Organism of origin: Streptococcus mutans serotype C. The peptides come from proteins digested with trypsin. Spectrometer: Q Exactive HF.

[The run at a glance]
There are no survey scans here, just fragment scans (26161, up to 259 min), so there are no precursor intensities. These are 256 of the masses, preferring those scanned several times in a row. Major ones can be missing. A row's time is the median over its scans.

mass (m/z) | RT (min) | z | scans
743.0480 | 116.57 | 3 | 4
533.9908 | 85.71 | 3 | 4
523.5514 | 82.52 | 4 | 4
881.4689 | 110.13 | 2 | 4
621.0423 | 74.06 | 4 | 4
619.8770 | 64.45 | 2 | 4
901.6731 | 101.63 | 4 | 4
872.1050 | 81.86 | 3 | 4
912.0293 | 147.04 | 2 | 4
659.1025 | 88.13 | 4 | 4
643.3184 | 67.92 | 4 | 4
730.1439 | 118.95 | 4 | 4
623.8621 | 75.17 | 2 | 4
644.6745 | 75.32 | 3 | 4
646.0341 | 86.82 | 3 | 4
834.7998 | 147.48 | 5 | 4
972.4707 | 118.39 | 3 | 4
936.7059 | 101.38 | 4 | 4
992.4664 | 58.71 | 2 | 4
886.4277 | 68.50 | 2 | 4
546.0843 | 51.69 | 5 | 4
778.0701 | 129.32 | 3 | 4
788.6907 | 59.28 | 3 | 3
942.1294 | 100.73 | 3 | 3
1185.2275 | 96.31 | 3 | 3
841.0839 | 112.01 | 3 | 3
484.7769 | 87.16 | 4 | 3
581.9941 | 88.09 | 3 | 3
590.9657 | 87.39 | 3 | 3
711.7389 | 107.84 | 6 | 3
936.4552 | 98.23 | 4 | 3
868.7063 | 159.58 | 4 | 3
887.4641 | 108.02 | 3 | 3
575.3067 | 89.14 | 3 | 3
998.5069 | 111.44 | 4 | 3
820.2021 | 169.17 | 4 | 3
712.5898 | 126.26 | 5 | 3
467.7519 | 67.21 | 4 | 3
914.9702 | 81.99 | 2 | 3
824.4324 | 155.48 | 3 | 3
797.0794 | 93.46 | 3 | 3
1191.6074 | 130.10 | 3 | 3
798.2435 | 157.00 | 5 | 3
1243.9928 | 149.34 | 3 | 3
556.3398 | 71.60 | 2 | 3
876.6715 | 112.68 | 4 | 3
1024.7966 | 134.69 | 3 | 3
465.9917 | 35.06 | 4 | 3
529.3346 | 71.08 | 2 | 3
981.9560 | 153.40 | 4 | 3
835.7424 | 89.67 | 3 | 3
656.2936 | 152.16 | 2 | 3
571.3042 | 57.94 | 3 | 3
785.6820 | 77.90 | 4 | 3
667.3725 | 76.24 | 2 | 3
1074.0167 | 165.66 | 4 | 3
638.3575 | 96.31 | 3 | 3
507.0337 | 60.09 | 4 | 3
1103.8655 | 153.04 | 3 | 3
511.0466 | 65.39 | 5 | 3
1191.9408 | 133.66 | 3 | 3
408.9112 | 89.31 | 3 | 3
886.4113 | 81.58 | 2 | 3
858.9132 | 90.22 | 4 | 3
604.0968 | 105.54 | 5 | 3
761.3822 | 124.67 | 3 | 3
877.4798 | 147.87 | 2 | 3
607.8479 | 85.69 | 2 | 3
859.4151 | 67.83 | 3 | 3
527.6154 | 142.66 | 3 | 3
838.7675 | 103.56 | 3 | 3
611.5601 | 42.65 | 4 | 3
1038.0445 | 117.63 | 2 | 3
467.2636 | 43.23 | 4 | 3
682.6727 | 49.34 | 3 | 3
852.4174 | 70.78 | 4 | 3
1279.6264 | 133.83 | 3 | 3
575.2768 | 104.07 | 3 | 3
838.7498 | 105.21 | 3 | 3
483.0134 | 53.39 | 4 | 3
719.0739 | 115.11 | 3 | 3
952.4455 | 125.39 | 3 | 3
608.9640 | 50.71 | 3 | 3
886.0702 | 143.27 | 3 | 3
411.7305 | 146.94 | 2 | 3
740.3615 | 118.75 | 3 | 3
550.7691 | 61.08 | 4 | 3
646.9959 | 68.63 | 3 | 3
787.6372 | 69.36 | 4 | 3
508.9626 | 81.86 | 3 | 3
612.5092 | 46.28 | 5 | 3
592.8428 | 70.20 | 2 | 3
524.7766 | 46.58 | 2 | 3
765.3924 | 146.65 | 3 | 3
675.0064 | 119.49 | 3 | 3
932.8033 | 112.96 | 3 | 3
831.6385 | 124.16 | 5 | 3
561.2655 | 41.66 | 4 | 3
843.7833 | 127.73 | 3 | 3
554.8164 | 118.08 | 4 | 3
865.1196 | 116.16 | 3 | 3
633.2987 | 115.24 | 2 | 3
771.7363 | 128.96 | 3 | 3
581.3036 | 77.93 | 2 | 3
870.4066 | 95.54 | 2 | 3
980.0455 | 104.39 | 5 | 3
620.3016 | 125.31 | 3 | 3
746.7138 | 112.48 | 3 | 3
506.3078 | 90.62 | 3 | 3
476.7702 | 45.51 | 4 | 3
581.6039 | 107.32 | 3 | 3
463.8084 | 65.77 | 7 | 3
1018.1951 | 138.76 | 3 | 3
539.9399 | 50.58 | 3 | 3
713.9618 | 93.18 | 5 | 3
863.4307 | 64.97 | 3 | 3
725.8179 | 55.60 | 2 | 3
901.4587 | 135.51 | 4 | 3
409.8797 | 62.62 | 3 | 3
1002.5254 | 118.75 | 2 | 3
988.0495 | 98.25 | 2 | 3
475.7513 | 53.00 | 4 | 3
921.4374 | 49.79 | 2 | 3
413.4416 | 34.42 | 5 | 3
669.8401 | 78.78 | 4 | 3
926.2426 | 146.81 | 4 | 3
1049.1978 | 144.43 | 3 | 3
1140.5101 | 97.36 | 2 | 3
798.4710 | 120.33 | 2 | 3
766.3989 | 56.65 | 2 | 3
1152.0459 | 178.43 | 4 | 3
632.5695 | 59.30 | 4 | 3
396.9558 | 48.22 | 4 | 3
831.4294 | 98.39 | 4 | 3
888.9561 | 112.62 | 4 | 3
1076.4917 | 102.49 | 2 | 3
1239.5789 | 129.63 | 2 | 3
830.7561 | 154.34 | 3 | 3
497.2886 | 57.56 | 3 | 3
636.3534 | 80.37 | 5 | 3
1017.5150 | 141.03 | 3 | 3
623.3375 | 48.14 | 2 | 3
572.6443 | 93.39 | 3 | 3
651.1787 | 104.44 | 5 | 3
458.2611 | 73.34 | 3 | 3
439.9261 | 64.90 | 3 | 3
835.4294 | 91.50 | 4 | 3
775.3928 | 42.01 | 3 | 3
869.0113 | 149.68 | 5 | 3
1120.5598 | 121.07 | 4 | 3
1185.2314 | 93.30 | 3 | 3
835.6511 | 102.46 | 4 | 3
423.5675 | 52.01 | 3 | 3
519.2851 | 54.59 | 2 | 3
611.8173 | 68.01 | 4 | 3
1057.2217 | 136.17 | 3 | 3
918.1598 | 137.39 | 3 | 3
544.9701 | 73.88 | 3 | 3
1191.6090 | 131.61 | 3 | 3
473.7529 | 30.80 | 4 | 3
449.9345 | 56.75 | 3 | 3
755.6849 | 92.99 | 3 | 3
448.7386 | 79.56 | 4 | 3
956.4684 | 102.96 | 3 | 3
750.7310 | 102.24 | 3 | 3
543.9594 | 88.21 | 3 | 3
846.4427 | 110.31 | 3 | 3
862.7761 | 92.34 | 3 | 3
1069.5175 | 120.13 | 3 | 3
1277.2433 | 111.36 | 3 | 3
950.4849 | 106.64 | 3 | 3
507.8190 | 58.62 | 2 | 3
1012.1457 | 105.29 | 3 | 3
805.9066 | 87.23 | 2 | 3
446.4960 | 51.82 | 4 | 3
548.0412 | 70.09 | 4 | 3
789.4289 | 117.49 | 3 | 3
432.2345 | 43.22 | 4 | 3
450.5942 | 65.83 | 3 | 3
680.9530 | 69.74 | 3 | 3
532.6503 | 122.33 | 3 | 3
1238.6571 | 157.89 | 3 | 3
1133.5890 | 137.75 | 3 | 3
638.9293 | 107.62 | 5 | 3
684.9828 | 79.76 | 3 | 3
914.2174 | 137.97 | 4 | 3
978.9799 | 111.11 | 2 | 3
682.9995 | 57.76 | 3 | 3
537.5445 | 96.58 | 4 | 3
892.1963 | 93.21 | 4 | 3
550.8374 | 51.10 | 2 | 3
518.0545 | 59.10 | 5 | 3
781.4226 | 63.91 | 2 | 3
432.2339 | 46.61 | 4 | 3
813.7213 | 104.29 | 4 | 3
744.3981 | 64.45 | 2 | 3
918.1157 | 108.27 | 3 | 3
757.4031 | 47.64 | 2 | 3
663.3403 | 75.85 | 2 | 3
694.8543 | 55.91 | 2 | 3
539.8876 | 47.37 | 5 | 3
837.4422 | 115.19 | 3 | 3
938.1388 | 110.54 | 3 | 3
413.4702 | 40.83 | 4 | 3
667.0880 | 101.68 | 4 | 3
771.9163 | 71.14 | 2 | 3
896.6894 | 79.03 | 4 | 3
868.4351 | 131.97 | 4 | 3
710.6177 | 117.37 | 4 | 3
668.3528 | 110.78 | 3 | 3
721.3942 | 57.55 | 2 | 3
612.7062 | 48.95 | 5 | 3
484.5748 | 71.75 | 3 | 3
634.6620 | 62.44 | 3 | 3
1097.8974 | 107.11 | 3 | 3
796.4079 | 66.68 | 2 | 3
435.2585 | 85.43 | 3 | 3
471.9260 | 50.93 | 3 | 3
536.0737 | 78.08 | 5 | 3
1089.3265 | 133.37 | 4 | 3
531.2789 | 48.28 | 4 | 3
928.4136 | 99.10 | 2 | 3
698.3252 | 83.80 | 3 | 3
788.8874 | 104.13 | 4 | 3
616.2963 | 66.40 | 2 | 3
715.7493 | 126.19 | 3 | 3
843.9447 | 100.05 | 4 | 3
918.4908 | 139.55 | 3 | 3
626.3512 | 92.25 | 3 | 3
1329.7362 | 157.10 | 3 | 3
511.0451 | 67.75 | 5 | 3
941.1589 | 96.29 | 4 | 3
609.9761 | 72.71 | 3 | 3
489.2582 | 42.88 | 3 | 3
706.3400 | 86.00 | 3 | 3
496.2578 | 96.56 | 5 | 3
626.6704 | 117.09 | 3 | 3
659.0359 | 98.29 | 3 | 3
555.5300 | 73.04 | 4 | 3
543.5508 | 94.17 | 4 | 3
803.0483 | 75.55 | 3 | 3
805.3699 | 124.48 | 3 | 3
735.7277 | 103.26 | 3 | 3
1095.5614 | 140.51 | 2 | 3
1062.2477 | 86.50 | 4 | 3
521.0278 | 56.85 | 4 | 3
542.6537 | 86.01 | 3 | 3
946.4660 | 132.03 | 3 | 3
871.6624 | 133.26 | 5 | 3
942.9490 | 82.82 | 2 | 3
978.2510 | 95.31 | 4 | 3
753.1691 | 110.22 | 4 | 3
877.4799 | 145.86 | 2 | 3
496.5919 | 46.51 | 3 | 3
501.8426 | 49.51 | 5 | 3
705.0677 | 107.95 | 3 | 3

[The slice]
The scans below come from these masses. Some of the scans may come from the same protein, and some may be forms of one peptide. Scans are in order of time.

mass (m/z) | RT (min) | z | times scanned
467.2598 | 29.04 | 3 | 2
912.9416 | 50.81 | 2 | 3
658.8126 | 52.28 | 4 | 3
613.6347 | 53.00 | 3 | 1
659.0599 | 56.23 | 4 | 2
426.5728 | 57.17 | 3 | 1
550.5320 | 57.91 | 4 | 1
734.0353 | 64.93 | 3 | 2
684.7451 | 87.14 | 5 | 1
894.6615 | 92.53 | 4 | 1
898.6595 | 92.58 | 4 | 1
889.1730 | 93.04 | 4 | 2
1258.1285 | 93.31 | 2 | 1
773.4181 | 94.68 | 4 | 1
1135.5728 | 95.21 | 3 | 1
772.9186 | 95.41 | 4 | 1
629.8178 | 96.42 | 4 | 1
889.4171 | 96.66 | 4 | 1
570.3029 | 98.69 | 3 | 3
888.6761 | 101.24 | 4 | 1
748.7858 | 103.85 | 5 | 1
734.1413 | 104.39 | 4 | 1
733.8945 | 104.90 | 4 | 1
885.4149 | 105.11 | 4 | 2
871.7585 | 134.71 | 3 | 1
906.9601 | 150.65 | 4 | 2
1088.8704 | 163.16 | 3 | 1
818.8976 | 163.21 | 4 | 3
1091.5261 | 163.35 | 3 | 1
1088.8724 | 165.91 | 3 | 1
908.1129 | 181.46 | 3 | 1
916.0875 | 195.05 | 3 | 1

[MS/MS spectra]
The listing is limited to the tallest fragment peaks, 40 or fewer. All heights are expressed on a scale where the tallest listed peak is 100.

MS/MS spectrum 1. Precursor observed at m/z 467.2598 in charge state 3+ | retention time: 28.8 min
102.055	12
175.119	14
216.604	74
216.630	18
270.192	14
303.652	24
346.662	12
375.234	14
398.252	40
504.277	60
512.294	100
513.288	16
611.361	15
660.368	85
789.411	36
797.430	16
What each peak is: 175.119 = y1, 375.234 = y3, 504.277 = y4, 660.368 = y6, 789.411 = y7, 270.192 = b2, 398.252 = b3, 512.294 = b4, 611.361 = b5, 797.430 = b7, 102.055 = imm. E
Candidates, best first:
#1 RIQNVEGVEVTR | secure
From: Glyceraldehyde-3-phosphate dehydrogenase (gapC, Q8DVV3)

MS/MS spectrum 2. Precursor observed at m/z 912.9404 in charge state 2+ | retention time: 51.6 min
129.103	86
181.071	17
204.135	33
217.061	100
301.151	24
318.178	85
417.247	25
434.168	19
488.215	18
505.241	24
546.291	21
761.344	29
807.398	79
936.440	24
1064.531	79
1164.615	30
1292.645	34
What each peak is: 204.135 = y2, 318.178 = y3, 417.247 = y4, 546.291 = y5, 807.398 = y8, 936.440 = y9, 1064.531 = y10, 1292.645 = y12, 434.168 = b4, 761.344 = b7, 129.103 = y1-18, 301.151 = y3-17
Candidates, best first:
#1 FDGNVEVKEGGFEVNGK | secure
From: Glyceraldehyde-3-phosphate dehydrogenase (gapC, Q8DVV3)

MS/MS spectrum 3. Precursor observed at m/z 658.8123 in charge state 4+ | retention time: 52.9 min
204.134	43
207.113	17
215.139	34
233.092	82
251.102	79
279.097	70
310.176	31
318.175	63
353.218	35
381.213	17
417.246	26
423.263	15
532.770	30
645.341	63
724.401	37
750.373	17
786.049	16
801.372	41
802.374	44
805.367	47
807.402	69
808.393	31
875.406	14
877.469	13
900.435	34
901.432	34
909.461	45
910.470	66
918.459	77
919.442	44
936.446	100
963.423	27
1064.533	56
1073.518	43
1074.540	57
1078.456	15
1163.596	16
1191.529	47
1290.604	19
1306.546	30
Against scan 2, this peptide measures about 807.35 Da heavier. Shared peaks include that scan's y2, y3, y4, y8, y9 and y10.
What each peak is: 204.134 = y2, 318.175 = y3, 417.246 = y4, 750.373 = y7, 807.402 = y8, 936.446 = y9, 1064.533 = y10, 532.770 = y10^2, 1163.596 = y11, 279.097 = b2, 1074.540 = y20-18^2, 251.102 = a2
Candidates, best first:
#1 YDSTQGRFDGNVEVKEGGFEVNGK | probable
From: Glyceraldehyde-3-phosphate dehydrogenase (gapC, Q8DVV3)

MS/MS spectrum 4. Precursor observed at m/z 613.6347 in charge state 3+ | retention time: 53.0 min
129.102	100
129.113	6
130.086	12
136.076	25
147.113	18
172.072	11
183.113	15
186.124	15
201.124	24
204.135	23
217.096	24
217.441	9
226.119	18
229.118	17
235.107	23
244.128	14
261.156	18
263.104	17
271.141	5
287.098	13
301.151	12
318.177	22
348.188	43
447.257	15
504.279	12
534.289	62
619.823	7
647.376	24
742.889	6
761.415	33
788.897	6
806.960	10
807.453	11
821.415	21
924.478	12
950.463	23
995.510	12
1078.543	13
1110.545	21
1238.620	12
What each peak is: 147.113 = y1, 204.135 = y2, 318.177 = y3, 821.415 = y8, 950.463 = y9, 1078.543 = y10, 788.897 = y15^2, 263.104 = b2, 129.102 = y1-18, 130.086 = y1-17, 186.124 = y2-18, 301.151 = y3-17, 235.107 = a2, 271.141 = internal GNV, 287.098 = internal DGN
Candidates, best first:
#1 FDGNVEVKEGGFE(me)VNGK | outside chance
From: Glyceraldehyde-3-phosphate dehydrogenase (gapC, Q8DVV3), if the peptide is right

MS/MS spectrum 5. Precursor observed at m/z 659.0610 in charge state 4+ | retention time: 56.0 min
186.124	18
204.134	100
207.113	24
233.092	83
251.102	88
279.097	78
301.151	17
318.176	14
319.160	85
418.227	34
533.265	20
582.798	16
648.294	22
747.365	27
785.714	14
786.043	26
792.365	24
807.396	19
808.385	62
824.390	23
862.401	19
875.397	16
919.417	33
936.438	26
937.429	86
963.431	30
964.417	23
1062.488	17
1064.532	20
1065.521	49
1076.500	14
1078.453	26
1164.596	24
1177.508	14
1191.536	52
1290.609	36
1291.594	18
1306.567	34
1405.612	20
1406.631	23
Relative to scan 3, this peptide measures about 0.99 Da heavier. Recurring here: that scan's b2 and y2. Shifted by that mass, divided by the ion's charge: that scan's y3 to 319.160, y8 to 808.385, y9 to 937.429, y10 to 1065.521, y10^2 to 533.265.
What each peak is: 204.134 = y2, 319.160 = y3, 418.227 = y4, 808.385 = y8, 937.429 = y9, 1065.521 = y10, 533.265 = y10^2, 1164.596 = y11, 582.798 = y11^2, 785.714 = y22^3, 279.097 = b2, 186.124 = y2-18, 301.151 = y3-18, 919.417 = y9-18, 251.102 = a2, 786.043 = y22^3 isotope
Candidates, best first:
#1 YDSTQGRFDGNVEVKEGGFEVN(deam)GK | probable
From: Glyceraldehyde-3-phosphate dehydrogenase (gapC, Q8DVV3)

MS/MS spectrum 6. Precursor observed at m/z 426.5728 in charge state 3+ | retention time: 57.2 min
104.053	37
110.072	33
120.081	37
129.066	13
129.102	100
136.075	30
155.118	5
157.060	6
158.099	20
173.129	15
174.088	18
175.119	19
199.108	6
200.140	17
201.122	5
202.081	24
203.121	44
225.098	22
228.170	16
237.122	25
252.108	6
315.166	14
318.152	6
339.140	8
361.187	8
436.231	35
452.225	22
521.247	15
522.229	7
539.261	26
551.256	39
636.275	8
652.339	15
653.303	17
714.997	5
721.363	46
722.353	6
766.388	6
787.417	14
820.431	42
What each peak is: 175.119 = y1, 436.231 = y4, 551.256 = y5, 721.363 = y7, 361.187 = y7^2, 820.431 = y8, 203.121 = a2, 104.053 = imm. M, 120.081 = imm. F
Candidates, best first:
#1 MVVKVGIN(deam)GFGR | favoured
From: Glyceraldehyde-3-phosphate dehydrogenase (gapC, Q8DVV3), if the peptide is right

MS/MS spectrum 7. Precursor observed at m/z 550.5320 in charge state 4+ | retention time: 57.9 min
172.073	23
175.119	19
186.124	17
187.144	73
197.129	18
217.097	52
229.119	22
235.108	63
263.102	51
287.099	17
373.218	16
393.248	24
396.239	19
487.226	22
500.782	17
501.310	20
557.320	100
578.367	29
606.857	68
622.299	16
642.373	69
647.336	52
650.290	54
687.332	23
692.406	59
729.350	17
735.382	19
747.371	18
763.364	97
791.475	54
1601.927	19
Compared with scan 2, the neutral mass is about 374.23 Da heavier. Shifted by that mass: that scan's y2 to 578.367 (y5 here), y3 to 692.406 (y6 here), y4 to 791.475 (y7 here).
What each peak is: 393.248 = y3, 197.129 = y3^2, 578.367 = y5, 692.406 = y6, 791.475 = y7, 396.239 = y7^2, 263.102 = b2, 235.108 = a2, 287.099 = internal DGN
Candidates, best first:
#1 FDGNVEVKEGGFEVNGKFVK | probable
From: Glyceraldehyde-3-phosphate dehydrogenase (gapC, Q8DVV3)

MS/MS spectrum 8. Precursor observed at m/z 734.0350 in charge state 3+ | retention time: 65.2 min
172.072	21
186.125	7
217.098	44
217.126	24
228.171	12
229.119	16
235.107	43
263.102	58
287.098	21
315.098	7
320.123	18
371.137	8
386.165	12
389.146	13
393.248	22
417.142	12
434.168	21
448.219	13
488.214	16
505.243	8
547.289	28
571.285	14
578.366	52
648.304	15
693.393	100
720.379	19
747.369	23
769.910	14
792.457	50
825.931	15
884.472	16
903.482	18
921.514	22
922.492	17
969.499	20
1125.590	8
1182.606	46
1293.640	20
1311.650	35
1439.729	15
Against scan 7, this peptide measures about 0.98 Da heavier. Shared peaks include scan 7's b2, y3 and y5. Moved by the same mass: that scan's y6 to 693.393, y7 to 792.457.
What each peak is: 393.248 = y3, 578.366 = y5, 693.393 = y6, 792.457 = y7, 921.514 = y8, 1125.590 = y10, 1182.606 = y11, 1311.650 = y12, 1439.729 = y13, 720.379 = y13^2, 769.910 = y14^2, 969.499 = y18^2, 263.102 = b2, 320.123 = b3, 434.168 = b4, 228.171 = y2-18, 903.482 = y8-18, 1293.640 = y12-18, 825.931 = y15-17^2, 417.142 = b4-17, 235.107 = a2, 172.072 = internal GN, 186.125 = internal GK, 229.119 = internal VE, 287.098 = internal DGN, 386.165 = internal DGNV, 448.219 = internal N(deam)GKF
Candidates, best first:
#1 FDGNVEVKEGGFEVN(deam)GKFVK | secure
From: Glyceraldehyde-3-phosphate dehydrogenase (gapC, Q8DVV3)

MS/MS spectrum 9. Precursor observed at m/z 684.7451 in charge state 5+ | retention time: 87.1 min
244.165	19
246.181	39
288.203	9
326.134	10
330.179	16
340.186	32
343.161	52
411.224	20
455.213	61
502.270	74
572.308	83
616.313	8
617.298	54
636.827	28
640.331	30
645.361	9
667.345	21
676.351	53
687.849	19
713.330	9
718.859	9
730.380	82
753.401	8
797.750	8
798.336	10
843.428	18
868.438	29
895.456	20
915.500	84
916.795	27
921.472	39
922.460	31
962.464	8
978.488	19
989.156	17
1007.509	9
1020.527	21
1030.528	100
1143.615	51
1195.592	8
What each peak is: 246.181 = y2, 645.361 = y6, 718.859 = y13^2, 978.488 = y17^2, 916.795 = y24^3, 616.313 = y27^5, 343.161 = b3, 326.134 = b3-17
Candidates, best first:
#1 INDLTDPNM(ox)LAHLLKYDSTQGRFDGNVEVK | uncertain
From: Glyceraldehyde-3-phosphate dehydrogenase (gapC, Q8DVV3), if the peptide is right

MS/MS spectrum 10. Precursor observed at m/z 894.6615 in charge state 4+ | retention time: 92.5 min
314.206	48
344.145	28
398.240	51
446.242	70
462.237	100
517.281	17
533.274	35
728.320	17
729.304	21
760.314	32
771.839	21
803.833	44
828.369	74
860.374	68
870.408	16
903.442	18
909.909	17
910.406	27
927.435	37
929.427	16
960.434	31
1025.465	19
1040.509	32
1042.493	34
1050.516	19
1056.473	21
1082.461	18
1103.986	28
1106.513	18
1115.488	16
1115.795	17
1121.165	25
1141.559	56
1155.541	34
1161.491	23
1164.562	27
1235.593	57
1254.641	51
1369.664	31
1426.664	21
What each peak is: none made
Candidates, best first: unidentified

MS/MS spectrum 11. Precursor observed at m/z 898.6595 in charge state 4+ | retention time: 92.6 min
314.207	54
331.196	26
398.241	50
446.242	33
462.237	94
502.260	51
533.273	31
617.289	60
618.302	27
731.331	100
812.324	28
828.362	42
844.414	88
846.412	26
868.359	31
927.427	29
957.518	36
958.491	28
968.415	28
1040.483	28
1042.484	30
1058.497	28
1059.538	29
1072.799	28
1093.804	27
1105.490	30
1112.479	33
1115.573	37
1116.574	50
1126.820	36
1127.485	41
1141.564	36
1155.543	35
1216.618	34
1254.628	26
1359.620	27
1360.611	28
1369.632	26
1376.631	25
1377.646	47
What each peak is: none made
Candidates, best first: none found

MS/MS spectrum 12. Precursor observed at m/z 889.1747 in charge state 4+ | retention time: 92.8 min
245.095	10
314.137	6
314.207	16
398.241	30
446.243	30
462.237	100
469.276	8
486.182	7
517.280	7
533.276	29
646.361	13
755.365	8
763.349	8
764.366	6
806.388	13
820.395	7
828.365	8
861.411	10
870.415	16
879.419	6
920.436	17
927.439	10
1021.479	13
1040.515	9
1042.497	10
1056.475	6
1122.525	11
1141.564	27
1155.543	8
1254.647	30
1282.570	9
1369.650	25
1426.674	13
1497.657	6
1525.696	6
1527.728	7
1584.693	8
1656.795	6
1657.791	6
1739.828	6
What each peak is: 462.237 = y4, 533.276 = y5, 646.361 = y6, 806.388 = y7, 920.436 = y8, 1021.479 = y9, 1122.525 = y10, 1282.570 = y11, 1497.657 = y14, 1584.693 = y15, 314.207 = b3, 1042.497 = b9, 1141.564 = b10, 1254.647 = b11, 1369.650 = b12, 1426.674 = b13, 1527.728 = b14, 764.366 = b14^2, 1656.795 = b15, 879.419 = b16^2, 398.241 = y4-64, 469.276 = y5-64, 755.365 = b14-18^2, 820.395 = b15-17^2, 1739.828 = b16-18, 870.415 = b16-18^2, 245.095 = internal PM(ox), 1657.791 = b15 isotope
Candidates, best first:
#1 TIVFNTNHDVLDGTETVISGASC(cam)TTNC(cam)LAPM(ox)AK | secure
From: Glyceraldehyde-3-phosphate dehydrogenase (gapC, Q8DVV3)

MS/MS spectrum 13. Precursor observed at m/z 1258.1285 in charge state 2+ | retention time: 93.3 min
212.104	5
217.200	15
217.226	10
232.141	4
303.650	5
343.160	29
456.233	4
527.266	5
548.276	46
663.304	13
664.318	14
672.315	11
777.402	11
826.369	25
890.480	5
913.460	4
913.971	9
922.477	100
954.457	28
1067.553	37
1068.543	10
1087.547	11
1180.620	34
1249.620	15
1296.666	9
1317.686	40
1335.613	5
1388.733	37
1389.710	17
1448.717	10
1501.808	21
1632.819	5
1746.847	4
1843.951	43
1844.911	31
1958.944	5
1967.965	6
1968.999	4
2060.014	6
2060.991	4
What each peak is: 232.141 = y2, 548.276 = y5, 663.304 = y6, 826.369 = y7, 954.457 = y8, 1067.553 = y9, 1180.620 = y10, 1317.686 = y11, 1388.733 = y12, 1501.808 = y13, 1843.951 = y16, 922.477 = y16^2, 1958.944 = y17, 2060.014 = y18, 343.160 = b3, 672.315 = b6, 1335.613 = b12, 1448.717 = b13, 1967.965 = b17, 913.460 = y16-18^2, 913.971 = y16-17^2, 1249.620 = parent-17^2, 212.104 = internal PN, 527.266 = internal PNMLA, 664.318 = internal PNMLAH
Candidates, best first:
#1 INDLTDPNMLAHLLKYDSTQGR | secure
From: Glyceraldehyde-3-phosphate dehydrogenase (gapC, Q8DVV3)

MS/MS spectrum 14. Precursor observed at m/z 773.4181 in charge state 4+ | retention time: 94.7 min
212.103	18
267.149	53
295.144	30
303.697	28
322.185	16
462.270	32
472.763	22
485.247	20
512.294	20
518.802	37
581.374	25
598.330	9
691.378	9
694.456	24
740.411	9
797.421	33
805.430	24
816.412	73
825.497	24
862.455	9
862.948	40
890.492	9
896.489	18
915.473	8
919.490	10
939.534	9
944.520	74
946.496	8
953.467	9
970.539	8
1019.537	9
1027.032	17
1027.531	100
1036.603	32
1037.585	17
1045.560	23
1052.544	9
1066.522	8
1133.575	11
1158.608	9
What each peak is: 581.374 = y5, 694.456 = y6, 825.497 = y7, 939.534 = y8, 1036.603 = y9, 518.802 = y9^2, 512.294 = b4, 740.411 = b6, 797.421 = b7, 896.489 = b8, 691.378 = b12^2, 805.430 = b14^2, 862.948 = b15^2, 919.490 = b16^2, 1027.531 = b18^2, 212.103 = internal PN, 322.185 = internal LAH
Candidates, best first:
#1 RIQNVEGVEVTRIN(deam)DLTDPNMLAHLLK picked at isotope +1 | probable
From: Glyceraldehyde-3-phosphate dehydrogenase (gapC, Q8DVV3)

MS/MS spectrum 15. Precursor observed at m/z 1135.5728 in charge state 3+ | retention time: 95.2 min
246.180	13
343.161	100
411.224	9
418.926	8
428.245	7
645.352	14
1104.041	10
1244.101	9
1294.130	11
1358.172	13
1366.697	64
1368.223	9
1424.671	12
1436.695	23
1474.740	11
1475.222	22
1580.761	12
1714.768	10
What each peak is: 246.180 = y2, 645.352 = y6, 1436.695 = y13, 1366.697 = y24^2, 1474.740 = y26^2, 343.161 = b3, 1358.172 = y24-17^2
Candidates, best first:
#1 INDLTDPNMLAHLLKYDSTQGRFDGNVEVK picked at isotope +1 | uncertain
From: Glyceraldehyde-3-phosphate dehydrogenase (gapC, Q8DVV3), if the peptide is right

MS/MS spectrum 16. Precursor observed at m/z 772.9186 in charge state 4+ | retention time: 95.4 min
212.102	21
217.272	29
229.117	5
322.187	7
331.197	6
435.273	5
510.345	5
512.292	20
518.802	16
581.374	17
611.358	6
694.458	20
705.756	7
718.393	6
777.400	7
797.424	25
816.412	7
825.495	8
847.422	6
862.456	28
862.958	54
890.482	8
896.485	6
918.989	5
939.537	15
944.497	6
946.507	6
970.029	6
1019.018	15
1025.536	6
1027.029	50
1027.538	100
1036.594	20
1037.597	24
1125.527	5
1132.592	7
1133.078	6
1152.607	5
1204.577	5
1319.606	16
Relative to scan 1, the neutral mass is about 1688.89 Da heavier. Shared peaks include that scan's b4, b5 and b7.
What each peak is: 510.345 = y4, 581.374 = y5, 694.458 = y6, 825.495 = y7, 939.537 = y8, 1036.594 = y9, 518.802 = y9^2, 512.292 = b4, 611.358 = b5, 797.424 = b7, 896.485 = b8, 1025.536 = b9, 862.456 = b15^2, 918.989 = b16^2, 1027.029 = b18^2, 1132.592 = b20^2, 212.102 = internal PN, 229.117 = internal VE, 322.187 = internal LAH, 435.273 = internal LAHL, 862.958 = b15^2 isotope, 1027.538 = b18^2 isotope, 1037.597 = y9 isotope
Candidates, best first:
#1 RIQNVEGVEVTRINDLTDPNMLAHLLK | secure
From: Glyceraldehyde-3-phosphate dehydrogenase (gapC, Q8DVV3)

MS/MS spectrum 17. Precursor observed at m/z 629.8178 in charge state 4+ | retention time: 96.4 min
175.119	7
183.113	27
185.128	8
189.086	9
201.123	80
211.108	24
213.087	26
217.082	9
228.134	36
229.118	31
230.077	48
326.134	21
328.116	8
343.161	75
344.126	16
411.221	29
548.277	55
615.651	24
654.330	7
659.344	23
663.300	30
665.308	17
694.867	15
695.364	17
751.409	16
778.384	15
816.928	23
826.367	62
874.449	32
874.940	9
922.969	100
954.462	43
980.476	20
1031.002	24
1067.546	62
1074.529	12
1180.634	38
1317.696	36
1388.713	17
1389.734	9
Against scan 13, this peptide measures about 1.00 Da heavier. The peaks in common include scan 13's y5, y6, y7, y8, y9, y10, y11 and y12. Moved by the same mass, divided by the ion's charge: scan 13's y16^2 to 922.969.
What each peak is: 175.119 = y1, 548.277 = y5, 663.300 = y6, 826.367 = y7, 954.462 = y8, 1067.546 = y9, 1180.634 = y10, 1317.696 = y11, 659.344 = y11^2, 1388.713 = y12, 694.867 = y12^2, 751.409 = y13^2, 816.928 = y14^2, 874.449 = y15^2, 922.969 = y16^2, 615.651 = y16^3, 980.476 = y17^2, 1031.002 = y18^2, 228.134 = b2, 343.161 = b3, 211.108 = b2-17, 326.134 = b3-17, 185.128 = internal LA, 189.086 = internal ST, 201.123 = internal DL-28, 213.087 = internal DP, 217.082 = internal TD, 229.118 = internal DL, 230.077 = internal ND, 344.126 = internal PN(deam)M, 665.308 = internal PN(deam)MLAH, 695.364 = y12^2 isotope
Candidates, best first:
#1 INDLTDPN(deam)MLAHLLKYDSTQGR | secure
From: Glyceraldehyde-3-phosphate dehydrogenase (gapC, Q8DVV3)

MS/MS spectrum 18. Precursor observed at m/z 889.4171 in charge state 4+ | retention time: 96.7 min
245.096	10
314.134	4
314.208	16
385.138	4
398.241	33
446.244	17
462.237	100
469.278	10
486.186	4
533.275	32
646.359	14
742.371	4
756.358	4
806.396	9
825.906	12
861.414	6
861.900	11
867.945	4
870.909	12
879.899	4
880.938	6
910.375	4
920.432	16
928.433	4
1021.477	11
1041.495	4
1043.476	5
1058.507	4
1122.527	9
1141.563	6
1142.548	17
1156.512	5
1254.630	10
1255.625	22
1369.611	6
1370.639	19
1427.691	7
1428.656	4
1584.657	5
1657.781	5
What each peak is: 462.237 = y4, 533.275 = y5, 646.359 = y6, 806.396 = y7, 920.432 = y8, 1021.477 = y9, 1122.527 = y10, 1369.611 = y12, 1584.657 = y15, 314.208 = b3, 1043.476 = b9, 1142.548 = b10, 1255.625 = b11, 1370.639 = b12, 1427.691 = b13, 1657.781 = b15, 879.899 = b16^2, 398.241 = y4-64, 469.278 = y5-64, 756.358 = b14-17^2, 870.909 = b16-18^2, 245.096 = internal PM(ox)
Candidates, best first:
#1 TIVFN(deam)TNHDVLDGTETVISGASC(cam)TTNC(cam)LAPM(ox)AK | uncertain
#2 TIVFNTN(deam)HDVLDGTETVISGASC(cam)TTNC(cam)LAPM(ox)AK | uncertain
From: Glyceraldehyde-3-phosphate dehydrogenase (gapC, Q8DVV3)

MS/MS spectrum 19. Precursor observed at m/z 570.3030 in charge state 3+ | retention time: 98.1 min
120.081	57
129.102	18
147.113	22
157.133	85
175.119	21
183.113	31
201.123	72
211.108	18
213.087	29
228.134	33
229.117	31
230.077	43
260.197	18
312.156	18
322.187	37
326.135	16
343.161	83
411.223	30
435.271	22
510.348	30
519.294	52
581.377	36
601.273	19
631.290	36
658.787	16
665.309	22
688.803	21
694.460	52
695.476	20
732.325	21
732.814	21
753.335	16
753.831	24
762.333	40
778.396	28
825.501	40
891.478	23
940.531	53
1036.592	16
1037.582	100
Against scan 17, this peptide measures about 807.35 Da lighter. Shared peaks include that scan's b2 and b3. Moved by the same mass, divided by the ion's charge: scan 17's y9 to 260.197 (y2 here), y16^2 to 519.294 (y9^2 here).
What each peak is: 147.113 = y1, 260.197 = y2, 581.377 = y5, 694.460 = y6, 825.501 = y7, 940.531 = y8, 1037.582 = y9, 519.294 = y9^2, 228.134 = b2, 343.161 = b3, 129.102 = y1-18, 211.108 = b2-17, 326.135 = b3-17, 201.123 = internal DL-28, 213.087 = internal DP, 229.117 = internal DL, 230.077 = internal ND, 322.187 = internal LAH, 435.271 = internal LAHL, 665.309 = internal PN(deam)MLAH
Candidates, best first:
#1 INDLTDPN(deam)MLAHLLK | secure
From: Glyceraldehyde-3-phosphate dehydrogenase (gapC, Q8DVV3)

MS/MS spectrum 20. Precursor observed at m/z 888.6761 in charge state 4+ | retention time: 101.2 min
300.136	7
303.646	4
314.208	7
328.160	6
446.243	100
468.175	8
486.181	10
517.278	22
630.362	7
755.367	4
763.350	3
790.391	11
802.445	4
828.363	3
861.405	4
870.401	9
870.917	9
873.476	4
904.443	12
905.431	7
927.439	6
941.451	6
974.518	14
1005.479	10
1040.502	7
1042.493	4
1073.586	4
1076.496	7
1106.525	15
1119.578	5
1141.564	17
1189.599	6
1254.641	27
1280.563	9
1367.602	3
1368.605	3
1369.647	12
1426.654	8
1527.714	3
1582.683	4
What each peak is: 446.243 = y4, 517.278 = y5, 630.362 = y6, 790.391 = y7, 904.443 = y8, 1005.479 = y9, 1106.525 = y10, 1280.563 = y11, 1367.602 = y12, 1582.683 = y15, 314.208 = b3, 1042.493 = b9, 1141.564 = b10, 1254.641 = b11, 1369.647 = b12, 1527.714 = b14, 755.367 = b14-18^2, 870.401 = b16-18^2, 870.917 = b16-17^2, 300.136 = internal APM, 1368.605 = y12 isotope
Candidates, best first:
#1 TIVFNTNHDVLDGTETVISGASC(pam)TTNC(cam)LAPMAK | uncertain
From: Glyceraldehyde-3-phosphate dehydrogenase (gapC, Q8DVV3), if the peptide is right

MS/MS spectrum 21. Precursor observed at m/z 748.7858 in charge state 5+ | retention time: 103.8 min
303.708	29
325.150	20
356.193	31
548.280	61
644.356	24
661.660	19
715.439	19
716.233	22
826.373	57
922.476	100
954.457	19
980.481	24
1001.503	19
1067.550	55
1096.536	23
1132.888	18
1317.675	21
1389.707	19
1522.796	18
Relative to scan 13, this peptide measures about 1224.65 Da heavier. Recurring here: scan 13's y5, y7, y8, y9, y11 and y16^2.
What each peak is: 548.280 = y5, 826.373 = y7, 954.457 = y8, 1067.550 = y9, 1317.675 = y11, 922.476 = y16^2, 356.193 = b3
Candidates, best first:
#1 IQNVEGVEVTRINDLTDPNMLAHLLKYDSTQGR | uncertain
From: Glyceraldehyde-3-phosphate dehydrogenase (gapC, Q8DVV3), if the peptide is right

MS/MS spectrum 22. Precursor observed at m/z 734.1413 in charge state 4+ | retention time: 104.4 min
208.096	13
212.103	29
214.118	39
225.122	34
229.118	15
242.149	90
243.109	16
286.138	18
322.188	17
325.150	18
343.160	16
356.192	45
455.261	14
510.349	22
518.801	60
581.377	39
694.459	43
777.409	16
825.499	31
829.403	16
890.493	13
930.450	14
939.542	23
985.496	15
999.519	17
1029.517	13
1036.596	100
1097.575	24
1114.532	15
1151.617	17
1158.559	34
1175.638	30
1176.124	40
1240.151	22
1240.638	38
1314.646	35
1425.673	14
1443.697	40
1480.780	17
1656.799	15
Against scan 19, the neutral mass is about 1224.65 Da heavier. Shared peaks include that scan's y5, y6 and y7.
What each peak is: 581.377 = y5, 694.459 = y6, 825.499 = y7, 939.542 = y8, 1036.596 = y9, 518.801 = y9^2, 1151.617 = y10, 1480.780 = y13, 1097.575 = y19^2, 1240.151 = y22^2, 242.149 = b2, 356.192 = b3, 455.261 = b4, 225.122 = b2-17, 212.103 = internal PN, 214.118 = internal NV, 229.118 = internal VE, 243.109 = internal QN, 286.138 = internal VEG, 322.188 = internal LAH, 325.150 = internal NVE-18, 343.160 = internal NVE
Candidates, best first:
#1 IQNVEGVEVTRIN(deam)DLTDPNMLAHLLK | probable
From: Glyceraldehyde-3-phosphate dehydrogenase (gapC, Q8DVV3)

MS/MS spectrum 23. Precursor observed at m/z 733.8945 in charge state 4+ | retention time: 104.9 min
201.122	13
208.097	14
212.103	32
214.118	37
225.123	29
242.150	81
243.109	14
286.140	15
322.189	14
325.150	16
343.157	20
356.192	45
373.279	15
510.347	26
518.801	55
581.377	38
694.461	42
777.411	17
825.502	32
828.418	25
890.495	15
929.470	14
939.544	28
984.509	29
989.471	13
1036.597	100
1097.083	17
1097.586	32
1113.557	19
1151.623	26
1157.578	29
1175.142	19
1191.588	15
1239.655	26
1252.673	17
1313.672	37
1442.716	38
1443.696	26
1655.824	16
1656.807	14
Against scan 22, this peptide measures about 0.99 Da lighter. The peaks in common include that scan's b3, y5, y6, y7, y8, y9, y9^2 and y10. Shifted by that mass, divided by the ion's charge: scan 22's y19^2 to 1097.083, y22^2 to 1239.655.
What each peak is: 373.279 = y3, 581.377 = y5, 694.461 = y6, 825.502 = y7, 939.544 = y8, 1036.597 = y9, 518.801 = y9^2, 1151.623 = y10, 1252.673 = y11, 1097.083 = y19^2, 1175.142 = y21^2, 1239.655 = y22^2, 242.150 = b2, 356.192 = b3, 225.123 = b2-17, 201.122 = internal VT, 212.103 = internal PN, 214.118 = internal NV, 243.109 = internal QN, 286.140 = internal VEG, 322.189 = internal LAH, 1097.586 = y19^2 isotope
Candidates, best first:
#1 IQNVEGVEVTRINDLTDPNMLAHLLK | secure
From: Glyceraldehyde-3-phosphate dehydrogenase (gapC, Q8DVV3)

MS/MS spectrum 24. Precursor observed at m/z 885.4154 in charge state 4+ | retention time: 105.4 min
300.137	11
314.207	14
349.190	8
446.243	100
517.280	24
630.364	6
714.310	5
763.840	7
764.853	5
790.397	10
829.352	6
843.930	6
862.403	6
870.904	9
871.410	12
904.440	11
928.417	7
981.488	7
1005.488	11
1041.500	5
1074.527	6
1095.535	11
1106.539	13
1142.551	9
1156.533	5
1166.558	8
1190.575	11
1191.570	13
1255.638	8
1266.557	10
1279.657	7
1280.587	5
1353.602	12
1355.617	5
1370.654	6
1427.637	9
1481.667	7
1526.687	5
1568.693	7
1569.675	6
What each peak is: 349.190 = y3, 446.243 = y4, 517.280 = y5, 630.364 = y6, 790.397 = y7, 904.440 = y8, 1005.488 = y9, 1106.539 = y10, 1266.557 = y11, 1353.602 = y12, 1481.667 = y14, 1568.693 = y15, 314.207 = b3, 1142.551 = b10, 1255.638 = b11, 1370.654 = b12, 870.904 = b16-18^2, 871.410 = b16-17^2, 300.137 = internal APM
Candidates, best first:
#1 TIVFN(deam)TNHDVLDGTETVISGASC(cam)TTNC(cam)LAPMAK | uncertain
#2 TIVFNTN(deam)HDVLDGTETVISGASC(cam)TTNC(cam)LAPMAK | uncertain
From: Glyceraldehyde-3-phosphate dehydrogenase (gapC, Q8DVV3)

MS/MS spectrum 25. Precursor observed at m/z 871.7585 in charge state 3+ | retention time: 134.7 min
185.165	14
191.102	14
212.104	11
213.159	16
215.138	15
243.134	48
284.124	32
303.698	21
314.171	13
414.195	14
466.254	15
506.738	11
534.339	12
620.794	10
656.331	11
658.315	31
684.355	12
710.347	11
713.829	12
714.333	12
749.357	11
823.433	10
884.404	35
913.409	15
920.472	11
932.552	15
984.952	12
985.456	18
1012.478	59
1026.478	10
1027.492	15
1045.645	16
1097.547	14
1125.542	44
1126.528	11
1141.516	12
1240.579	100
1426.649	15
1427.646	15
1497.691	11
What each peak is: 191.102 = y2, 658.315 = b6, 884.404 = b8, 1012.478 = b9, 506.738 = b9^2, 1125.542 = b10, 1240.579 = b11, 620.794 = b11^2, 1426.649 = b12, 713.829 = b12^2, 1497.691 = b13, 749.357 = b13^2, 984.952 = b18^2, 185.165 = internal IV-28, 213.159 = internal IV, 215.138 = internal EI-28, 243.134 = internal EI, 314.171 = internal LEA, 714.333 = b12^2 isotope, 985.456 = b18^2 isotope, 1427.646 = b12 isotope
Candidates, best first:
#1 VSAERDPEQIDWAADGVEIVLEAT | probable
From: Glyceraldehyde-3-phosphate dehydrogenase (gapC, Q8DVV3)

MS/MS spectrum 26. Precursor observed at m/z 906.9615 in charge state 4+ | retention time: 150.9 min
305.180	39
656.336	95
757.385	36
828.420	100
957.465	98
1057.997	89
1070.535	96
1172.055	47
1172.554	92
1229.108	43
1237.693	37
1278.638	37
What each peak is: 305.180 = y3, 656.336 = y6, 757.385 = y7, 828.420 = y8, 957.465 = y9, 1070.535 = y10, 1057.997 = b19^2, 1172.055 = b21^2, 1172.554 = b21^2 isotope
Candidates, best first:
#1 FVKVSAERDPEQIDWAADGVEIVLEATGFFASK | probable
From: Glyceraldehyde-3-phosphate dehydrogenase (gapC, Q8DVV3)

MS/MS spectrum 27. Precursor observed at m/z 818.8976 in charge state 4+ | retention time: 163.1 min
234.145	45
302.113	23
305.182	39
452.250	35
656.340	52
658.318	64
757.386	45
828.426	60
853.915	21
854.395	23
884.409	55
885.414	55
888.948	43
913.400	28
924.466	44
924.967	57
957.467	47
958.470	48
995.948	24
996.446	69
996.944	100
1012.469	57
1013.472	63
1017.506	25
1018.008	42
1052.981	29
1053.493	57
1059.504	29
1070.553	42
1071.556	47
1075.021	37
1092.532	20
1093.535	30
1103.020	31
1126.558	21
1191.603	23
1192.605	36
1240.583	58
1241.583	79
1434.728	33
What each peak is: 234.145 = y2, 305.182 = y3, 452.250 = y4, 656.340 = y6, 757.386 = y7, 828.426 = y8, 957.467 = y9, 1070.553 = y10, 658.318 = b6, 884.409 = b8, 1012.469 = b9, 1240.583 = b11, 995.948 = b18^2, 885.414 = b8 isotope, 958.470 = y9 isotope, 1013.472 = b9 isotope, 1071.556 = y10 isotope, 1241.583 = b11 isotope
Candidates, best first:
#1 VSAERDPEQIDWAADGVEIVLEATGFFASK with a sodium ion in place of a proton (+21.982 Da); the site is not settled | uncertain
From: Glyceraldehyde-3-phosphate dehydrogenase (gapC, Q8DVV3), if the peptide is right

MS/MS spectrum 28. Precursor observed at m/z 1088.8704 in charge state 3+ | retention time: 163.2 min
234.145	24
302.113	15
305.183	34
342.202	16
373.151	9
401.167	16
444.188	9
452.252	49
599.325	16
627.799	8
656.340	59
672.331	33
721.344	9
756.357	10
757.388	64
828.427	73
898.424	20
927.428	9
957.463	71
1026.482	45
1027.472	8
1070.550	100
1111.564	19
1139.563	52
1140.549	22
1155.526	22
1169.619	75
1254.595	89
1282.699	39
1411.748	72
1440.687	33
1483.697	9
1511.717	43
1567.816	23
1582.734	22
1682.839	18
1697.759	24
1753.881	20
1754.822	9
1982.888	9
What each peak is: 234.145 = y2, 305.183 = y3, 452.252 = y4, 599.325 = y5, 656.340 = y6, 757.388 = y7, 828.427 = y8, 957.463 = y9, 1070.550 = y10, 1169.619 = y11, 1282.699 = y12, 1411.748 = y13, 1567.816 = y15, 1682.839 = y16, 1753.881 = y17, 672.331 = b6, 898.424 = b8, 1026.482 = b9, 1139.563 = b10, 1254.595 = b11, 627.799 = b11^2, 1440.687 = b12, 1511.717 = b13, 756.357 = b13^2, 1582.734 = b14, 1697.759 = b15, 1754.822 = b16, 927.428 = b17^2, 1982.888 = b18, 1111.564 = y21-17^2, 302.113 = internal DW, 342.202 = internal VEI, 373.151 = internal DWA, 401.167 = internal DGVE, 444.188 = internal DWAA
Candidates, best first:
#1 VSAE(me)RDPEQIDWAADGVEIVLEATGFFASK | uncertain
#2 VSAERD(me)PEQIDWAADGVEIVLEATGFFASK | outside chance
#3 VSAER(me)DPEQIDWAADGVEIVLEATGFFASK | outside chance
From: Glyceraldehyde-3-phosphate dehydrogenase (gapC, Q8DVV3)

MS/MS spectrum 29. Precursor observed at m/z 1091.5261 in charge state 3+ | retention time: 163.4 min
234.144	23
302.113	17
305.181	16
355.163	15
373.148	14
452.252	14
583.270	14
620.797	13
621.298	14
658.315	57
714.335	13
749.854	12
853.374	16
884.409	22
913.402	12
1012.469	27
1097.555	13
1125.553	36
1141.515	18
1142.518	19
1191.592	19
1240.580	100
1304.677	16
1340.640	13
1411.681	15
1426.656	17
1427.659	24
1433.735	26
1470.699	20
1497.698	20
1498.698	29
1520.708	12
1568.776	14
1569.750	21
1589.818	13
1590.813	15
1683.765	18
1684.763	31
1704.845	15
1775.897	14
What each peak is: none made
Candidates, best first: unknown

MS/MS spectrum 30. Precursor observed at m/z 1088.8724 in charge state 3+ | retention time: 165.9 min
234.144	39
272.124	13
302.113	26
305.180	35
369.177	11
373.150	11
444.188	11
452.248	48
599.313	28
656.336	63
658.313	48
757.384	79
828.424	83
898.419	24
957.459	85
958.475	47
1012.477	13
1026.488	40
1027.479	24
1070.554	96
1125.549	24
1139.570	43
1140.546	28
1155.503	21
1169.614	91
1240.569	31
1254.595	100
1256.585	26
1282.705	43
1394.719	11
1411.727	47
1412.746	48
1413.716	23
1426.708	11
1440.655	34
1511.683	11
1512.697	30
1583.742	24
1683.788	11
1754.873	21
Relative to scan 26, the neutral mass is about 360.22 Da lighter. Recurring here: that scan's y3, y6, y7, y8, y9 and y10.
What each peak is: 234.144 = y2, 305.180 = y3, 452.248 = y4, 599.313 = y5, 656.336 = y6, 757.384 = y7, 828.424 = y8, 957.459 = y9, 1070.554 = y10, 1169.614 = y11, 1282.705 = y12, 1411.727 = y13, 658.313 = b6, 898.419 = b8, 1026.488 = b9, 1139.570 = b10, 1254.595 = b11, 1440.655 = b12, 1511.683 = b13, 1394.719 = y13-17, 369.177 = b4-18, 272.124 = internal E(me)Q, 302.113 = internal DW, 373.150 = internal DWA, 444.188 = internal DWAA
Candidates, best first:
#1 VSAERDPE(me)QIDWAADGVEIVLEATGFFASK | favoured
From: Glyceraldehyde-3-phosphate dehydrogenase (gapC, Q8DVV3), if the peptide is right

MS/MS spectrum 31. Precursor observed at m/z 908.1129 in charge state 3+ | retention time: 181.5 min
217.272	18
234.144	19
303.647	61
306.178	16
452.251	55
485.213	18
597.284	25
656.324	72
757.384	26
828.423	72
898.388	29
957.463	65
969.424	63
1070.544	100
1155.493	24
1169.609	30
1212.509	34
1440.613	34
What each peak is: none made
Candidates, best first: no peptide assigned

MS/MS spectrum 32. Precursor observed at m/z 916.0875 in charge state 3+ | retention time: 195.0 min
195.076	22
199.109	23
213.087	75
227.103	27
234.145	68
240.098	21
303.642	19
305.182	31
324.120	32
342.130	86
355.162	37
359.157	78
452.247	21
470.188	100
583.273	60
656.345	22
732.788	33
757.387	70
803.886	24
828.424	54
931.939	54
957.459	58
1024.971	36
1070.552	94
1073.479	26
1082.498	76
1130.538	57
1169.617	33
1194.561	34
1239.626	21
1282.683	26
Compared with scan 26, the neutral mass is about 878.58 Da lighter. Recurring here: scan 26's y3, y6, y7, y8, y9 and y10.
What each peak is: 234.145 = y2, 305.182 = y3, 452.247 = y4, 656.345 = y6, 757.387 = y7, 828.424 = y8, 957.459 = y9, 1070.552 = y10, 1169.617 = y11, 931.939 = y18^2, 1082.498 = y20^2, 213.087 = b2, 342.130 = b3, 470.188 = b4, 583.273 = b5, 1130.538 = y21-17^2, 1194.561 = y22-17^2, 195.076 = b2-18, 324.120 = b3-18, 199.109 = internal PE-28, 227.103 = internal PE, 355.162 = internal PEQ, 359.157 = internal EATG
Candidates, best first:
#1 DPEQIDWAADGVEIVLEATGFFASK with a calcium ion in place of two protons (+37.947 Da); the site is not settled | probable
From: Glyceraldehyde-3-phosphate dehydrogenase (gapC, Q8DVV3)

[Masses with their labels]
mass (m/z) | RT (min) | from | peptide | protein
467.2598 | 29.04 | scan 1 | RIQNVEGVEVTR | gapC
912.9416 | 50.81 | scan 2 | FDGNVEVKEGGFEVNGK | gapC
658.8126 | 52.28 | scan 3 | YDSTQGRFDGNVEVKEGGFEVNGK | gapC
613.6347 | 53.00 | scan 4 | FDGNVEVKEGGFE(me)VNGK (only a guess) | gapC, if the peptide is right
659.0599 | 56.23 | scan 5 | YDSTQGRFDGNVEVKEGGFEVN(deam)GK | gapC
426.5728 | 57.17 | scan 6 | MVVKVGIN(deam)GFGR (uncertain) | gapC, if the peptide is right
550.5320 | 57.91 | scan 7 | FDGNVEVKEGGFEVNGKFVK | gapC
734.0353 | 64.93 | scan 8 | FDGNVEVKEGGFEVN(deam)GKFVK | gapC
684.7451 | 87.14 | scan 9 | INDLTDPNM(ox)LAHLLKYDSTQGRFDGNVEVK (uncertain) | gapC, if the peptide is right
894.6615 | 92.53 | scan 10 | unknown | -
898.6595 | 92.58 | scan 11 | unknown | -
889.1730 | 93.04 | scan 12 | TIVFNTNHDVLDGTETVISGASC(cam)TTNC(cam)LAPM(ox)AK | gapC
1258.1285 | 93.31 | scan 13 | INDLTDPNMLAHLLKYDSTQGR | gapC
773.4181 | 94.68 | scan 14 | RIQNVEGVEVTRIN(deam)DLTDPNMLAHLLK picked at isotope +1 | gapC
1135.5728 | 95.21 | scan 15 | INDLTDPNMLAHLLKYDSTQGRFDGNVEVK picked at isotope +1 (uncertain) | gapC, if the peptide is right
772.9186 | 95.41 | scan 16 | RIQNVEGVEVTRINDLTDPNMLAHLLK | gapC
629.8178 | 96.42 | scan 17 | INDLTDPN(deam)MLAHLLKYDSTQGR | gapC
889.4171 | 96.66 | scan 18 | TIVFN(deam)TNHDVLDGTETVISGASC(cam)TTNC(cam)LAPM(ox)AK (site uncertain) | gapC
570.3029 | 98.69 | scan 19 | INDLTDPN(deam)MLAHLLK | gapC
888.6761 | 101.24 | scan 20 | TIVFNTNHDVLDGTETVISGASC(pam)TTNC(cam)LAPMAK (only a guess) | gapC, if the peptide is right
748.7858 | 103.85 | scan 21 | IQNVEGVEVTRINDLTDPNMLAHLLKYDSTQGR (uncertain) | gapC, if the peptide is right
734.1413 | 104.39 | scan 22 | IQNVEGVEVTRIN(deam)DLTDPNMLAHLLK | gapC
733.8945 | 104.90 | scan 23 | IQNVEGVEVTRINDLTDPNMLAHLLK | gapC
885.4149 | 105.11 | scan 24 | TIVFN(deam)TNHDVLDGTETVISGASC(cam)TTNC(cam)LAPMAK (site uncertain) | gapC
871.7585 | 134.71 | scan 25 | VSAERDPEQIDWAADGVEIVLEAT | gapC
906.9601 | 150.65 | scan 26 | FVKVSAERDPEQIDWAADGVEIVLEATGFFASK | gapC
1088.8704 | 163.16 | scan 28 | VSAE(me)RDPEQIDWAADGVEIVLEATGFFASK (site uncertain) | gapC
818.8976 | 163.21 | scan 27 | VSAERDPEQIDWAADGVEIVLEATGFFASK and a sodium ion in place of a proton (+21.982 Da), position not fixed by the fragments (only a guess) | gapC, if the peptide is right
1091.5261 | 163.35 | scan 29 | unknown | -
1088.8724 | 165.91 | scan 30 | VSAERDPE(me)QIDWAADGVEIVLEATGFFASK (uncertain) | gapC, if the peptide is right
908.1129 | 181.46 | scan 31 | unknown | -
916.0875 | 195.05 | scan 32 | DPEQIDWAADGVEIVLEATGFFASK with a calcium ion in place of two protons (+37.947 Da) (unlocalised) | gapC

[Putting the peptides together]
- Scans 1, 2, 3, 5, 7, 8, 12, 13, 14, 16, 17, 18, 19, 22, 23, 24, 25, 26, 28 and 32: 13 peptides of Glyceraldehyde-3-phosphate dehydrogenase (gapC, Q8DVV3). These scans cover residues 20-103 and 131-163 of its 337 residues. Scans 4, 6, 9, 15, 20, 21, 27 and 30 may belong here too.